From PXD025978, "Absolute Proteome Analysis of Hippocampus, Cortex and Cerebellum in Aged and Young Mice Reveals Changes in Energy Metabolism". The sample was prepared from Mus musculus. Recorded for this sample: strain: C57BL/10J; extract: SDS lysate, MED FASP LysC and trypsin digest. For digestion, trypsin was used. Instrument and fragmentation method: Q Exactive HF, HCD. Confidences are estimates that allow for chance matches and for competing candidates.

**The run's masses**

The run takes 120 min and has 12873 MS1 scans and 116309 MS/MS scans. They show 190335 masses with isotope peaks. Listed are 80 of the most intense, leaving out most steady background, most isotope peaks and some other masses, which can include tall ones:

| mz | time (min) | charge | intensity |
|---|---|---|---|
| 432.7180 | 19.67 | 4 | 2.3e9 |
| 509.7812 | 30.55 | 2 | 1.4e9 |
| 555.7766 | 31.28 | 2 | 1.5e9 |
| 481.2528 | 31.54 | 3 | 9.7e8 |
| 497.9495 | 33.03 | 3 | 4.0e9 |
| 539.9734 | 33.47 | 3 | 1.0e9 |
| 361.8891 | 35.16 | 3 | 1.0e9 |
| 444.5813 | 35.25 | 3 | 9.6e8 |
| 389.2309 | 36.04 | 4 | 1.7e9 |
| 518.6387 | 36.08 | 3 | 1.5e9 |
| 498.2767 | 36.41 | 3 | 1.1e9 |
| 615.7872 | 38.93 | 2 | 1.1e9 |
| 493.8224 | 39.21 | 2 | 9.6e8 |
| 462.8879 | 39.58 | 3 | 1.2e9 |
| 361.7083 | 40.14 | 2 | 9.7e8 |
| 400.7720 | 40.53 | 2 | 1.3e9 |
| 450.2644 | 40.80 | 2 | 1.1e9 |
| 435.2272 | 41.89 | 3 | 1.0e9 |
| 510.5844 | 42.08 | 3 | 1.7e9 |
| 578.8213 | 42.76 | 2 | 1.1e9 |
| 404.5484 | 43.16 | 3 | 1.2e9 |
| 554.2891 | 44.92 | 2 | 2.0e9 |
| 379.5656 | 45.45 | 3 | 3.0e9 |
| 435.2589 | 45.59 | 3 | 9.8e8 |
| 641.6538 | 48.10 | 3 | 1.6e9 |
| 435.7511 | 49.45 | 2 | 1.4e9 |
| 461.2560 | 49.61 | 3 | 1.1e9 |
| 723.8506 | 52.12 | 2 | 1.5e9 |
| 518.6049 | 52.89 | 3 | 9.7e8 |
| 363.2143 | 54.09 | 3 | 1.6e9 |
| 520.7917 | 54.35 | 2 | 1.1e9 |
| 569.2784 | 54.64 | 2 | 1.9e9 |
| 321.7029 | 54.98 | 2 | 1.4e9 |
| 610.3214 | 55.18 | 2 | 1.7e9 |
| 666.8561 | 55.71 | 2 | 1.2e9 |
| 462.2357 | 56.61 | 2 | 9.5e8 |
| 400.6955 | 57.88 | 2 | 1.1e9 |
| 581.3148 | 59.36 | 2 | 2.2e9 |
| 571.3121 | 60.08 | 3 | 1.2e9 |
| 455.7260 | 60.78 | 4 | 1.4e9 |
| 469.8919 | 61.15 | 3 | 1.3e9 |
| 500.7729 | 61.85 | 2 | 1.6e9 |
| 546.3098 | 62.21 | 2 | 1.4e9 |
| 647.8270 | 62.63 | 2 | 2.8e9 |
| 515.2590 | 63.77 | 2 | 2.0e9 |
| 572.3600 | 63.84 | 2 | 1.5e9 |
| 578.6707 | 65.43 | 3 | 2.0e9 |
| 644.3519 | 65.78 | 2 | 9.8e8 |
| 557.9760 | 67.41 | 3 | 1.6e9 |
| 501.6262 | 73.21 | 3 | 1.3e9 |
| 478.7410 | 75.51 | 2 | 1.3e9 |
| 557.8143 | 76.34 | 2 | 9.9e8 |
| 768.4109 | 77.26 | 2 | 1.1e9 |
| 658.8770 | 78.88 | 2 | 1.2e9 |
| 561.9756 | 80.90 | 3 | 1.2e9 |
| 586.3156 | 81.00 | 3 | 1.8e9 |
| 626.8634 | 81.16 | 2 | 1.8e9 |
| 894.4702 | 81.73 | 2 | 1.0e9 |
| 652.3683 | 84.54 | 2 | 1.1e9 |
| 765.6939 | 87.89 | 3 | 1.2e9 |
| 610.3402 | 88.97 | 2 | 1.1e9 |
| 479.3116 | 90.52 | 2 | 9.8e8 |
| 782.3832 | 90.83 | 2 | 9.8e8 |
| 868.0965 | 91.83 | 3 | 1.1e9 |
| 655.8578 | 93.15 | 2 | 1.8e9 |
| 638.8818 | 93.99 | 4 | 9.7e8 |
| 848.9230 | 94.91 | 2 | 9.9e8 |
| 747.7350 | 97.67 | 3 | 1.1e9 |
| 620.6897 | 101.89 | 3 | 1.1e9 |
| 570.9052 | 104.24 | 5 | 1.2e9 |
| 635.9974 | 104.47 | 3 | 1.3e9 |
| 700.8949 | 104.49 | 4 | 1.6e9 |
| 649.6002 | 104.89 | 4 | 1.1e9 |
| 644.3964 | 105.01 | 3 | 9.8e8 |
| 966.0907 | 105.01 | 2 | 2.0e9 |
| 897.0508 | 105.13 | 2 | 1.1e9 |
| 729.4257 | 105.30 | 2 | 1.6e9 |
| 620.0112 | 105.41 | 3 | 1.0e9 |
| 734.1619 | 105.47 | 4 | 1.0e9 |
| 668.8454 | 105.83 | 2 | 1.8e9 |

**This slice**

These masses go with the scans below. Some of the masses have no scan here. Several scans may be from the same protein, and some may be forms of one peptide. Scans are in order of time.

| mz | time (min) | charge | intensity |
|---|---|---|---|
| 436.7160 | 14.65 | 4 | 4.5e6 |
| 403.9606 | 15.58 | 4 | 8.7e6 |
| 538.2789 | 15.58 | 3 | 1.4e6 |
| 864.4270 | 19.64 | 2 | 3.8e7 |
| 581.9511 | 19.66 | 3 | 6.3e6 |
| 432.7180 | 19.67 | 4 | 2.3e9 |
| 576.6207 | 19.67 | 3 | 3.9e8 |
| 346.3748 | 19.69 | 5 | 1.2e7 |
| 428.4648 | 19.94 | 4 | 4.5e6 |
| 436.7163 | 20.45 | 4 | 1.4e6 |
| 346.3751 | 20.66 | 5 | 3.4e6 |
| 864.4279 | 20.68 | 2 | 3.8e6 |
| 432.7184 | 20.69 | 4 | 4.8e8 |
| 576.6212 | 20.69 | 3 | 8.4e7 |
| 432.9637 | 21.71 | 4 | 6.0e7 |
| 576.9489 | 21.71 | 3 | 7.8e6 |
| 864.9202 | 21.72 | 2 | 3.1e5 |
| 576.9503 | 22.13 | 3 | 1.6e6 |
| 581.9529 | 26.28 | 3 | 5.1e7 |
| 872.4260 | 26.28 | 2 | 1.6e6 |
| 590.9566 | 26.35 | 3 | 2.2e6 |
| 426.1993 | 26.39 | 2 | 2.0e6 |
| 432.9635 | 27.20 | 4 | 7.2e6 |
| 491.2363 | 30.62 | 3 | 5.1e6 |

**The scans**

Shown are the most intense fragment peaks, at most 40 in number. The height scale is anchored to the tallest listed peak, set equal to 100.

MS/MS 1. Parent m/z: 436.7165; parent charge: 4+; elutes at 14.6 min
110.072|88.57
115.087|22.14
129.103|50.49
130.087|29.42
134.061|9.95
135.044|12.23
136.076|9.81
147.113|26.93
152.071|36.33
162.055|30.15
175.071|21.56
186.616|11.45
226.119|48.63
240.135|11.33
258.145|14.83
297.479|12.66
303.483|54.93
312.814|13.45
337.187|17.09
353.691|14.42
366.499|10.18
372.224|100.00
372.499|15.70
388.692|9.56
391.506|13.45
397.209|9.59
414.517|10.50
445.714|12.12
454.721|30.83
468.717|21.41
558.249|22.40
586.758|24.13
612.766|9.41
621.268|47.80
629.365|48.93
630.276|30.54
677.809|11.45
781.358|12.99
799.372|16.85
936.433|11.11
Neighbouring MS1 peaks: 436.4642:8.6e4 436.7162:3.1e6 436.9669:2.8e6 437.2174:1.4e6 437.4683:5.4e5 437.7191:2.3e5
Fragment ions: -
Sequence: unassigned

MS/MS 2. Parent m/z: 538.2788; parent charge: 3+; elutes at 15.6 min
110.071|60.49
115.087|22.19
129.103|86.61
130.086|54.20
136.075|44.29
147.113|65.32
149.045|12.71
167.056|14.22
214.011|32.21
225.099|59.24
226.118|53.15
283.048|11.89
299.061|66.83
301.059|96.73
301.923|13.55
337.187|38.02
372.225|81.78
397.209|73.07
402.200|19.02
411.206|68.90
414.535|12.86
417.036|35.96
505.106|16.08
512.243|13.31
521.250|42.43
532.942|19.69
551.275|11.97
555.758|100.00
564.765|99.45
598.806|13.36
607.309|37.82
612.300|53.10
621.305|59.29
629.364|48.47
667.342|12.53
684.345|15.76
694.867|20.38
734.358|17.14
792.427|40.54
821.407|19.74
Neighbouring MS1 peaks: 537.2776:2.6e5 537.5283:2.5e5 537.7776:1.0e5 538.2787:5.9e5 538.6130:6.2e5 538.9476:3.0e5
Fragment ions:
147.113,y1
372.225,y3
629.364,y6
792.427,y7
694.867,y12^2+
225.099,b2
684.345,b6
821.407,b7
411.206,b7^2+
521.250,b9^2+
564.765,b10^2+
621.305,b11^2+
129.103,y1-H2O
130.086,y1-NH3
402.200,b7-H2O^2+
512.243,b9-H2O^2+
555.758,b10-H2O^2+
612.300,b11-H2O^2+
226.118,internal PQ
110.071,imm H
136.075,imm Y
Sequence: SHTRTTHYGSLPQK (confidence 99%)
Source protein: Isoform 4 of Myelin basic protein (Mbp, P04370-4) (or a close relative)

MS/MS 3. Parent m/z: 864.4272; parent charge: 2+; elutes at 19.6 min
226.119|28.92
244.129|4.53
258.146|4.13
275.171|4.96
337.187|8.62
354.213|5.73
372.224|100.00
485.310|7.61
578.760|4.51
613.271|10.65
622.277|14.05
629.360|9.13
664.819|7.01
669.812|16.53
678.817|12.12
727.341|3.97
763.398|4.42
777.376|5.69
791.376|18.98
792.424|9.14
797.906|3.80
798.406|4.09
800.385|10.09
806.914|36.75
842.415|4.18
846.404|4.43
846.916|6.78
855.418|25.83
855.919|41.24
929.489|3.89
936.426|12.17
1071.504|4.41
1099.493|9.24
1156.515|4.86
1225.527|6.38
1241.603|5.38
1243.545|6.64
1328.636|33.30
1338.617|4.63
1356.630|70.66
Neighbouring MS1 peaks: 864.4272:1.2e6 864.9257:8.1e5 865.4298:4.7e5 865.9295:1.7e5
Relative to scan 2, this peptide measures about 115.03 Da heavier. The peaks in common include that scan's y3, y6 and y7. Moved by the same mass, divided by the ion's charge: that scan's b7 to 936.426 (b8 here), b9^2+ to 578.760 (b10^2+ here), b10^2+ to 622.277 (b11^2+ here), b11^2+ to 678.817 (b12^2+ here).
Fragment ions:
275.171,y2
372.224,y3
485.310,y4
629.360,y6
792.424,y7
929.489,y8
763.398,y13^2+
806.914,y14^2+
936.426,b8
1099.493,b9
1156.515,b10
578.760,b10^2+
1243.545,b11
622.277,b11^2+
1356.630,b12
678.817,b12^2+
727.341,b13^2+
791.376,b14^2+
258.146,y2-NH3
354.213,y3-H2O
797.906,y14-H2O^2+
798.406,y14-NH3^2+
1225.527,b11-H2O
613.271,b11-H2O^2+
1338.617,b12-H2O
669.812,b12-H2O^2+
1071.504,a9
1328.636,a12
855.418,p-H2O^2+
855.919,p-NH3^2+
226.119,internal PQ
Sequence: DSHTRTTHYGSLPQK (confidence 99%)
Source protein: Isoform 4 of Myelin basic protein (Mbp, P04370-4) (or a close relative)

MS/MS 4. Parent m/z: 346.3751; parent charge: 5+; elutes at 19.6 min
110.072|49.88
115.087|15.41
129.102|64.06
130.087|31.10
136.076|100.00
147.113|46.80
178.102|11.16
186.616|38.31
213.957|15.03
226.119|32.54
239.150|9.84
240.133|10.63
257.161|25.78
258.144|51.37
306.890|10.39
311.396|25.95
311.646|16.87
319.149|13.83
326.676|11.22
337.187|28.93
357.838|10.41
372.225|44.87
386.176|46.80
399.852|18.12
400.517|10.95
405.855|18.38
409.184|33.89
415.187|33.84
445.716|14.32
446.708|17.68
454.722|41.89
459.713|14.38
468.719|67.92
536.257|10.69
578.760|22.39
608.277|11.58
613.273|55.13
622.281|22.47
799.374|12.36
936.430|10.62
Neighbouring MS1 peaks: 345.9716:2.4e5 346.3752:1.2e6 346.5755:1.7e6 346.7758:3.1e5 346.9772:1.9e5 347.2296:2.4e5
Same neutral mass as scan 3, in a different charge state and at about the same time. The peaks in common include that scan's b8, b10^2+, b11^2+ and y3.
Fragment ions:
147.113,y1
372.225,y3
186.616,y3^2+
799.374,b7
936.430,b8
468.719,b8^2+
578.760,b10^2+
386.176,b10^3+
622.281,b11^2+
415.187,b11^3+
129.102,y1-H2O
130.087,y1-NH3
257.161,y2-H2O
258.144,y2-NH3
178.102,y3-NH3^2+
459.713,b8-H2O^2+
613.273,b11-H2O^2+
226.119,internal PQ
110.072,imm H
136.076,imm Y
Sequence: DSHTRTTHYGSLPQK (confidence 90%)
Source protein: Isoform 4 of Myelin basic protein (Mbp, P04370-4) (or a close relative)

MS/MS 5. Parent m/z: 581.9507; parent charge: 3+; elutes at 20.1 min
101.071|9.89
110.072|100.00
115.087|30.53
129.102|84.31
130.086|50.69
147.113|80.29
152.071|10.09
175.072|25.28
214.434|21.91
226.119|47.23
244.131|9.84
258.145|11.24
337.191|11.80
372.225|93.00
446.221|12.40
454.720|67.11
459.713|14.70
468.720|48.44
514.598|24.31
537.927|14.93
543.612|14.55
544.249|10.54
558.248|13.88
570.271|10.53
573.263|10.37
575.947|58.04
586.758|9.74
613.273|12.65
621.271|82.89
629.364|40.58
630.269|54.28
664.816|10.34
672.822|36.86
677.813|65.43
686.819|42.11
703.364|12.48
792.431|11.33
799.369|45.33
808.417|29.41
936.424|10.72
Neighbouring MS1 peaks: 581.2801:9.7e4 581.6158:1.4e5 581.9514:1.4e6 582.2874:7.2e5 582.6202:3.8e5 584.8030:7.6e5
Fragment ions: -
Sequence: no reliable match

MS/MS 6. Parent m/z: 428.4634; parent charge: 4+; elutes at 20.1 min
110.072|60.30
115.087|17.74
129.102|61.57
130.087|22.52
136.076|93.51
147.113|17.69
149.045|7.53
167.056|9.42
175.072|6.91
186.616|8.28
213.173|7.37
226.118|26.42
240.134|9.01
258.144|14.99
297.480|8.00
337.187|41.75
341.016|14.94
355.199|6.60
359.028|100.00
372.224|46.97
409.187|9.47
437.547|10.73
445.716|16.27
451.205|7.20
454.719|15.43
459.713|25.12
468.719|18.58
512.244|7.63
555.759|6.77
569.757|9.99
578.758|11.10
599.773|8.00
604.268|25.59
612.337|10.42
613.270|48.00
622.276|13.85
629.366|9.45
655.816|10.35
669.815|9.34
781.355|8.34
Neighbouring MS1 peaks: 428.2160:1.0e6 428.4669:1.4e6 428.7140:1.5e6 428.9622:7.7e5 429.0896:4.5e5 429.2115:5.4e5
Fragment ions: -
Sequence: unassigned

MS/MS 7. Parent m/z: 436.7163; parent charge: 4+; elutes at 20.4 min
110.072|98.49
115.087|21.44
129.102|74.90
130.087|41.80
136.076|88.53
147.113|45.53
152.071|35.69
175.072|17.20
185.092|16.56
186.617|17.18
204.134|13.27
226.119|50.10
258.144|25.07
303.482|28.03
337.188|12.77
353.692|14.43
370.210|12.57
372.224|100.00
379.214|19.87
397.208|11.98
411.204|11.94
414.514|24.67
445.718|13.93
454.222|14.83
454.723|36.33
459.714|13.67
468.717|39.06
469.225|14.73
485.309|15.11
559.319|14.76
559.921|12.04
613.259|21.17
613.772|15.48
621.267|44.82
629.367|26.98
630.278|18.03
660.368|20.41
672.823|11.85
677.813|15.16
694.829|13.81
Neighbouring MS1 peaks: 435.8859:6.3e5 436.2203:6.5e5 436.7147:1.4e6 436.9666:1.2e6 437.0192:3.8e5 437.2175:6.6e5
Fragment ions:
147.113,y1
372.224,y3
186.617,y3^2+
485.309,y4
629.367,y6
630.278,b11^2+
129.102,y1-H2O
130.087,y1-NH3
258.144,y2-NH3
621.267,b11-H2O^2+
677.813,b12-H2O^2+
175.072,a2
226.119,internal PQ
110.072,imm H
136.076,imm Y
Sequence: DSHTRTTH[Oxidation]YGSLPQK (confidence 15%); DSH[Oxidation]TRTTHYGSLPQK (confidence 15%); something else (confidence 70%)
Source protein: Isoform 4 of Myelin basic protein (Mbp, P04370-4) (or a close relative), if the peptide is right

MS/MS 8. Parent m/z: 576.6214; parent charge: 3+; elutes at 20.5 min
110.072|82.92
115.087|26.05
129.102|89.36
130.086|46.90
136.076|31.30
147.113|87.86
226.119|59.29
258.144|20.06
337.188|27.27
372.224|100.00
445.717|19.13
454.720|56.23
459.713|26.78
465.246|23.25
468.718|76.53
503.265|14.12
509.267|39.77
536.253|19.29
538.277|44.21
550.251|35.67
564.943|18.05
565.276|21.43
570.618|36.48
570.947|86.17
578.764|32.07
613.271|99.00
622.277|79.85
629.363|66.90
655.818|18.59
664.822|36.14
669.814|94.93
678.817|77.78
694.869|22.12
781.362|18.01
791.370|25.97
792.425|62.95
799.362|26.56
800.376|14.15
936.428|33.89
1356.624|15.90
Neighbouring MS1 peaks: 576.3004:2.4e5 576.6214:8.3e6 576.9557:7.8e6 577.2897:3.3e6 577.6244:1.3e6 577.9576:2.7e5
Same neutral mass as scan 3, at another charge. Recurring here: scan 3's b10^2+, b11^2+, b12, b12^2+, b14^2+, y3, y6 and y7.
Fragment ions:
147.113,y1
372.224,y3
629.363,y6
792.425,y7
465.246,y8^2+
694.869,y12^2+
509.267,y13^3+
538.277,y14^3+
799.362,b7
936.428,b8
468.718,b8^2+
550.251,b9^2+
578.764,b10^2+
622.277,b11^2+
1356.624,b12
678.817,b12^2+
791.370,b14^2+
129.102,y1-H2O
130.086,y1-NH3
258.144,y2-NH3
781.362,b7-H2O
459.713,b8-H2O^2+
613.271,b11-H2O^2+
669.814,b12-H2O^2+
570.618,p-H2O^3+
570.947,p-NH3^3+
226.119,internal PQ
110.072,imm H
136.076,imm Y
Sequence: DSHTRTTHYGSLPQK (confidence 99%)
Source protein: Isoform 4 of Myelin basic protein (Mbp, P04370-4) (or a close relative)

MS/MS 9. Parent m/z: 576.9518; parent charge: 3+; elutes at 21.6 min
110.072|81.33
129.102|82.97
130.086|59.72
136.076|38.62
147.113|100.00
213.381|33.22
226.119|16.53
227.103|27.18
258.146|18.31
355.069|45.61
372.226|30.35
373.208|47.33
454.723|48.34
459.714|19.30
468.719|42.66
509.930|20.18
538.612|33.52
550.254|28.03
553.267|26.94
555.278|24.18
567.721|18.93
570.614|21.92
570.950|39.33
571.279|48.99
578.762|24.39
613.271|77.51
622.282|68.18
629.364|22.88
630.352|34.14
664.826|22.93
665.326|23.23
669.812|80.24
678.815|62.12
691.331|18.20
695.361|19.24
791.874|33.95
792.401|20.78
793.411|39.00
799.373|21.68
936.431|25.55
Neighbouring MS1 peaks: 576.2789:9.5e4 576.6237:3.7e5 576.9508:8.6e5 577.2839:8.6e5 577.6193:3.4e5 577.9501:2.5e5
Relative to scan 8, this peptide measures about 0.99 Da heavier. Recurring here: scan 8's b7, b8, b8^2+, b9^2+, b10^2+, b11^2+, b12^2+ and y1. Moved by the same mass, divided by the ion's charge: scan 8's b14^2+ to 791.874, y3 to 373.208, y6 to 630.352, y7 to 793.411, y12^2+ to 695.361.
Fragment ions:
147.113,y1
373.208,y3
630.352,y6
793.411,y7
695.361,y12^2+
799.373,b7
936.431,b8
468.719,b8^2+
550.254,b9^2+
578.762,b10^2+
622.282,b11^2+
678.815,b12^2+
791.874,b14^2+
129.102,y1-H2O
130.086,y1-NH3
258.146,y2-H2O
459.714,b8-H2O^2+
613.271,b11-H2O^2+
669.812,b12-H2O^2+
570.950,p-H2O^3+
571.279,p-NH3^3+
227.103,internal PQ[Deamidated]
110.072,imm H
136.076,imm Y
Sequence: DSHTRTTHYGSLPQ[Deamidated]K (confidence 95%)
Source protein: Isoform 4 of Myelin basic protein (Mbp, P04370-4) (or a close relative)

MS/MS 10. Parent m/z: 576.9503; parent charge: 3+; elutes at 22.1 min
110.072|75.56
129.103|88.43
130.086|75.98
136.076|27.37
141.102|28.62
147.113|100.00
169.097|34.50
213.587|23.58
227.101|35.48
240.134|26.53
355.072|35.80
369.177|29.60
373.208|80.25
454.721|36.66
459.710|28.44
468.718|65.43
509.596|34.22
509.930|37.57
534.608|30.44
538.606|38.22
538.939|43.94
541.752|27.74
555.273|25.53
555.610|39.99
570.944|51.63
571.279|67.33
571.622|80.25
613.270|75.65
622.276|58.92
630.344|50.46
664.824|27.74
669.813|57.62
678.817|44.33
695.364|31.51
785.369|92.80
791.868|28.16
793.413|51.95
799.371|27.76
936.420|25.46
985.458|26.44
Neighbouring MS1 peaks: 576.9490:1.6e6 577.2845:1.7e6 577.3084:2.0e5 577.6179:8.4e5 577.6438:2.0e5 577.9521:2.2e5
The same precursor as scan 9. Recurring here: scan 9's b11^2+, b12^2+, b14^2+, y1, y3, y6, y7 and y12^2+.
Fragment ions:
147.113,y1
373.208,y3
630.344,y6
793.413,y7
695.364,y12^2+
509.596,y13^3+
538.606,y14^3+
799.371,b7
936.420,b8
468.718,b8^2+
622.276,b11^2+
678.817,b12^2+
791.868,b14^2+
129.103,y1-H2O
130.086,y1-NH3
459.710,b8-H2O^2+
613.270,b11-H2O^2+
669.813,b12-H2O^2+
570.944,p-H2O^3+
571.279,p-NH3^3+
227.101,internal PQ[Deamidated]
110.072,imm H
136.076,imm Y
509.930,y13^3+ M+1
538.939,y14^3+ M+1
Sequence: DSHTRTTHYGSLPQ[Deamidated]K (confidence 98%)
Source protein: Isoform 4 of Myelin basic protein (Mbp, P04370-4) (or a close relative)

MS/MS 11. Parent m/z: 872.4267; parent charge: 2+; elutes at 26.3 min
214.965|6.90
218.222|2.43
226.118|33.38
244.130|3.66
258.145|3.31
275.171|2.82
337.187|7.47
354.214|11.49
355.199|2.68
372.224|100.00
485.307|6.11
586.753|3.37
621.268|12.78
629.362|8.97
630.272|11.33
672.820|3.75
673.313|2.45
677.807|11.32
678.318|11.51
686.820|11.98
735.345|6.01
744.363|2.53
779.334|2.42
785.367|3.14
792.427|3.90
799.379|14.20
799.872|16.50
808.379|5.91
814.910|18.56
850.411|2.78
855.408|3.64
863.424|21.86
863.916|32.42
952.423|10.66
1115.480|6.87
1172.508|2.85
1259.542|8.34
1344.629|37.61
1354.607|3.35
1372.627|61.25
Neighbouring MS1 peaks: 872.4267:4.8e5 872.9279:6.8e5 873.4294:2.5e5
Relative to scan 8, this peptide measures about 16.00 Da heavier. The peaks in common include that scan's y3, y6 and y7. Shifted by that mass, divided by the ion's charge: that scan's b8 to 952.423, b10^2+ to 586.753, b11^2+ to 630.272, b12 to 1372.627, b12^2+ to 686.820.
Fragment ions:
275.171,y2
372.224,y3
485.307,y4
629.362,y6
792.427,y7
814.910,y14^2+
952.423,b8
1115.480,b9
1172.508,b10
586.753,b10^2+
1259.542,b11
630.272,b11^2+
1372.627,b12
686.820,b12^2+
735.345,b13^2+
799.379,b14^2+
258.145,y2-NH3
354.214,y3-H2O
355.199,y3-NH3
621.268,b11-H2O^2+
1354.607,b12-H2O
677.807,b12-H2O^2+
1344.629,a12
863.424,p-H2O^2+
863.916,p-NH3^2+
226.118,internal PQ
Sequence: DSH[Oxidation]TRTTHYGSLPQK (confidence 50%); DSHTRTTH[Oxidation]YGSLPQK (confidence 20%); something else (confidence 30%)
Source protein: Isoform 4 of Myelin basic protein (Mbp, P04370-4) (or a close relative), if the peptide is right

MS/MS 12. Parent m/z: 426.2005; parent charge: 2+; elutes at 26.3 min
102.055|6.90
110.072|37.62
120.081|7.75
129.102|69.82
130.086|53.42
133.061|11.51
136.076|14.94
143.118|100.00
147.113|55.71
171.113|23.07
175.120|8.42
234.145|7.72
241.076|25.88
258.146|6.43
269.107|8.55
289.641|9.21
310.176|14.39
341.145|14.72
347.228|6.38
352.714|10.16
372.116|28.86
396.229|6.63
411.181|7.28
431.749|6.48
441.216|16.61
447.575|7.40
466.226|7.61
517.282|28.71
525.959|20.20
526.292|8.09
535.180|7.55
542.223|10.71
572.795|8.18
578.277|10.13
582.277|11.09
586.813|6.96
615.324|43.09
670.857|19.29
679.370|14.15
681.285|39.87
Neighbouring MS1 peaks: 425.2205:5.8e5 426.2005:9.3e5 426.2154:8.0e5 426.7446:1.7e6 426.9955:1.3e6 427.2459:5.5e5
Fragment ions:
147.113,y1
310.176,y2
441.216,y3
578.277,y4
289.641,y4^2+
681.285,y5
341.145,y5^2+
171.113,b2
411.181,b4
542.223,b5
129.102,y1-H2O
130.086,y1-NH3
143.118,a2
241.076,internal CH
269.107,internal HM
372.116,internal CHM
535.180,internal CHMY
110.072,imm H
136.076,imm Y
Sequence: GLCHMYK (confidence 99%)
Source protein: Isoform 4 of Myelin basic protein (Mbp, P04370-4)

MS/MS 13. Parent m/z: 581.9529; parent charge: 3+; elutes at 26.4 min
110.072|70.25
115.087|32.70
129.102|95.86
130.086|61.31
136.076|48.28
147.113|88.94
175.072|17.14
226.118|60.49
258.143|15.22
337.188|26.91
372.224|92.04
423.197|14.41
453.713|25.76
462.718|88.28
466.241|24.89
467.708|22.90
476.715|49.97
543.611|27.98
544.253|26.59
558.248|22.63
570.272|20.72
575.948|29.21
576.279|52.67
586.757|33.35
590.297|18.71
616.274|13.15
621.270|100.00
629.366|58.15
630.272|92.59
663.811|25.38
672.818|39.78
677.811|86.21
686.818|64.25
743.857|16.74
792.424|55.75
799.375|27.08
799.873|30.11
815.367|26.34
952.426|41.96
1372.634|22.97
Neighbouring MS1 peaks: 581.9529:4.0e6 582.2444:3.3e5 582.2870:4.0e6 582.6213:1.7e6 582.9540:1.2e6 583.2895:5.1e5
Relative to scan 8, the neutral mass is about 15.99 Da heavier. The peaks in common include scan 8's y1, y3, y6 and y7. Moved by the same mass, divided by the ion's charge: that scan's b7 to 815.367, b8 to 952.426, b8^2+ to 476.715, b9^2+ to 558.248, b10^2+ to 586.757.
Fragment ions:
147.113,y1
372.224,y3
629.366,y6
792.424,y7
543.611,y14^3+
815.367,b7
952.426,b8
476.715,b8^2+
558.248,b9^2+
586.757,b10^2+
630.272,b11^2+
1372.634,b12
686.818,b12^2+
799.375,b14^2+
129.102,y1-H2O
130.086,y1-NH3
258.143,y2-NH3
467.708,b8-H2O^2+
621.270,b11-H2O^2+
677.811,b12-H2O^2+
175.072,a2
575.948,p-H2O^3+
576.279,p-NH3^3+
226.118,internal PQ
110.072,imm H
136.076,imm Y
799.873,b14^2+ M+1
Sequence: DSH[Oxidation]TRTTHYGSLPQK (confidence 60%); DSHTRTTH[Oxidation]YGSLPQK (confidence 5%); something else (confidence 35%)
Source protein: Isoform 4 of Myelin basic protein (Mbp, P04370-4) (or a close relative), if the peptide is right

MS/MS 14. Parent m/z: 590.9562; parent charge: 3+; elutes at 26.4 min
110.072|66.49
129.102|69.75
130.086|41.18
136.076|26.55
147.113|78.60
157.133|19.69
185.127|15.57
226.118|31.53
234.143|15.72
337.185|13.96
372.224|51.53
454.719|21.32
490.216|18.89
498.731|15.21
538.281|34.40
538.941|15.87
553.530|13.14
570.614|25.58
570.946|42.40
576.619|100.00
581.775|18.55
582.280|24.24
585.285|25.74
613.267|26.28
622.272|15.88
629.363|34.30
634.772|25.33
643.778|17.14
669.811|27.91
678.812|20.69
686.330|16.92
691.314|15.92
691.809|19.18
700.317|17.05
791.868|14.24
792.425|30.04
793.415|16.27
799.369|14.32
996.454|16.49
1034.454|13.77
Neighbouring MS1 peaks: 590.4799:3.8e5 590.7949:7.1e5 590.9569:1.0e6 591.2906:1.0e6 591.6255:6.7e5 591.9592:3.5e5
Fragment ions: -
Sequence: none found

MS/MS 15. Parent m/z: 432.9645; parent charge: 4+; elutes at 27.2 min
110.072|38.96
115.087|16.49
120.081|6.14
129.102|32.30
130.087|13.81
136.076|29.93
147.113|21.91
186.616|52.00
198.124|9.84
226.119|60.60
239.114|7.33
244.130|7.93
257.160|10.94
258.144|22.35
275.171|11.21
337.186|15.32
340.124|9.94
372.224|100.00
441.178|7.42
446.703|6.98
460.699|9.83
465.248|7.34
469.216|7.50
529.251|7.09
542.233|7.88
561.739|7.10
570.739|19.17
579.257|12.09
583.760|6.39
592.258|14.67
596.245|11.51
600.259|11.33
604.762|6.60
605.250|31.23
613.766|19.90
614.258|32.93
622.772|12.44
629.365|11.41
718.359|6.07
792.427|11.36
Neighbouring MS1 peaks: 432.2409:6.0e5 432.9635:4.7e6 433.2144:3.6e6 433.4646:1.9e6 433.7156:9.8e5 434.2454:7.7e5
Compared with scan 8, this peptide measures about 0.99 Da heavier. Shared peaks include scan 8's y1, y3, y6, y7 and y8^2+. Moved by the same mass, divided by the ion's charge: scan 8's b8^2+ to 469.216, b10^2+ to 579.257, b11^2+ to 622.772.
Fragment ions:
147.113,y1
275.171,y2
372.224,y3
186.616,y3^2+
629.365,y6
792.427,y7
465.248,y8^2+
340.124,b3
441.178,b4
469.216,b8^2+
579.257,b10^2+
622.772,b11^2+
129.102,y1-H2O
130.087,y1-NH3
257.160,y2-H2O
258.144,y2-NH3
460.699,b8-NH3^2+
542.233,b9-NH3^2+
570.739,b10-NH3^2+
613.766,b11-H2O^2+
614.258,b11-NH3^2+
198.124,internal PQ-CO
226.119,internal PQ
239.114,internal HT
110.072,imm H
136.076,imm Y
Sequence: DSHTR[Deamidated]TTHYGSLPQK (confidence 75%); something else (confidence 25%)
Source protein: Isoform 4 of Myelin basic protein (Mbp, P04370-4) (or a close relative), if the peptide is right

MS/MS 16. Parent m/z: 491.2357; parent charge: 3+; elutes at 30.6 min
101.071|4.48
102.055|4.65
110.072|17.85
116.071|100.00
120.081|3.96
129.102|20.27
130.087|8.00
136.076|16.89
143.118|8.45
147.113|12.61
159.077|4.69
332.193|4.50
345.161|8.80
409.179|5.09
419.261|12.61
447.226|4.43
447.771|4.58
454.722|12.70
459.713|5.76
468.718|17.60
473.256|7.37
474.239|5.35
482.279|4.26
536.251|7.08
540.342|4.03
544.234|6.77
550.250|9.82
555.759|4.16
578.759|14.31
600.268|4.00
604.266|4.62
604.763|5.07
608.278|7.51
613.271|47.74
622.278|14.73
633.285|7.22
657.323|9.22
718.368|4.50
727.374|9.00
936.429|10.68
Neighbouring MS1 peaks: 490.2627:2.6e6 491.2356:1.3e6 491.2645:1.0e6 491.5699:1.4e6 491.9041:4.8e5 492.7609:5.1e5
Relative to scan 4, the neutral mass is about 256.15 Da lighter. The peaks in common include that scan's b8, b8^2+, b10^2+ and b11^2+. Moved by the same mass: scan 4's y3 to 116.071 (y1 here).
Fragment ions:
116.071,y1
936.429,b8
468.718,b8^2+
550.250,b9^2+
578.759,b10^2+
622.278,b11^2+
459.713,b8-H2O^2+
613.271,b11-H2O^2+
110.072,imm H
136.076,imm Y
Sequence: DSHTRTTHYGSLP (confidence 80%); something else (confidence 20%)
Source protein: Isoform 4 of Myelin basic protein (Mbp, P04370-4) (or a close relative), if the peptide is right

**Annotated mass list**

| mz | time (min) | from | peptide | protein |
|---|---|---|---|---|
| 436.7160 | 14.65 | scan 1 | unknown | - |
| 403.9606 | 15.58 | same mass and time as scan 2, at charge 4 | SHTRTTHYGSLPQK | Mbp (or a close relative) |
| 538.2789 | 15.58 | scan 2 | SHTRTTHYGSLPQK | Mbp (or a close relative) |
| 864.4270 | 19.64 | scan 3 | DSHTRTTHYGSLPQK | Mbp (or a close relative) |
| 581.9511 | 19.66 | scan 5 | unknown | - |
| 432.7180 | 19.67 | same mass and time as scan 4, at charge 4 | DSHTRTTHYGSLPQK | Mbp (or a close relative) |
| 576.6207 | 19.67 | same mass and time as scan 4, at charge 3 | DSHTRTTHYGSLPQK | Mbp (or a close relative) |
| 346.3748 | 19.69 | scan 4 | DSHTRTTHYGSLPQK | Mbp (or a close relative) |
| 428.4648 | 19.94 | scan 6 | unknown | - |
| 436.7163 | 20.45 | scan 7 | DSHTRTTH[Oxidation]YGSLPQK (only a guess) | Mbp (or a close relative), if the peptide is right |
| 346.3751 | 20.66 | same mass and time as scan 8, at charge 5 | DSHTRTTHYGSLPQK | Mbp (or a close relative) |
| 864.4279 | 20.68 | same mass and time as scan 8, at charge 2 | DSHTRTTHYGSLPQK | Mbp (or a close relative) |
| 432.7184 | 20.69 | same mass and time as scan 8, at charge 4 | DSHTRTTHYGSLPQK | Mbp (or a close relative) |
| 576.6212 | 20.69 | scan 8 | DSHTRTTHYGSLPQK | Mbp (or a close relative) |
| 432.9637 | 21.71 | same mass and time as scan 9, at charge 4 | DSHTRTTHYGSLPQ[Deamidated]K | Mbp (or a close relative) |
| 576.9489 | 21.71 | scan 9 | DSHTRTTHYGSLPQ[Deamidated]K | Mbp (or a close relative) |
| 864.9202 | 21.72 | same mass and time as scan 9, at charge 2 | DSHTRTTHYGSLPQ[Deamidated]K | Mbp (or a close relative) |
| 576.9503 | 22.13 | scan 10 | DSHTRTTHYGSLPQ[Deamidated]K | Mbp (or a close relative) |
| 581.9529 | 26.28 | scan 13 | DSH[Oxidation]TRTTHYGSLPQK (uncertain) | Mbp (or a close relative), if the peptide is right |
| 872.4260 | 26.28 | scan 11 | DSH[Oxidation]TRTTHYGSLPQK (uncertain) | Mbp (or a close relative), if the peptide is right |
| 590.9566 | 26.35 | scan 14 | unknown | - |
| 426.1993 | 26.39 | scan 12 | GLCHMYK | Mbp |
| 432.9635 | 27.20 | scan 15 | DSHTR[Deamidated]TTHYGSLPQK (uncertain) | Mbp (or a close relative), if the peptide is right |
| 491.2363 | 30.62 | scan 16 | DSHTRTTHYGSLP (uncertain) | Mbp (or a close relative), if the peptide is right |

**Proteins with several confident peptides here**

- Scans 2, 3, 4, 8, 9, 10 and 12: 3 peptides of Isoform 4 of Myelin basic protein (Mbp, P04370-4). These scans cover residues 77-98 of its 195 residues. 2 of the peptides could also come from a close relative. Scans 7, 11, 13, 15 and 16 may belong here too.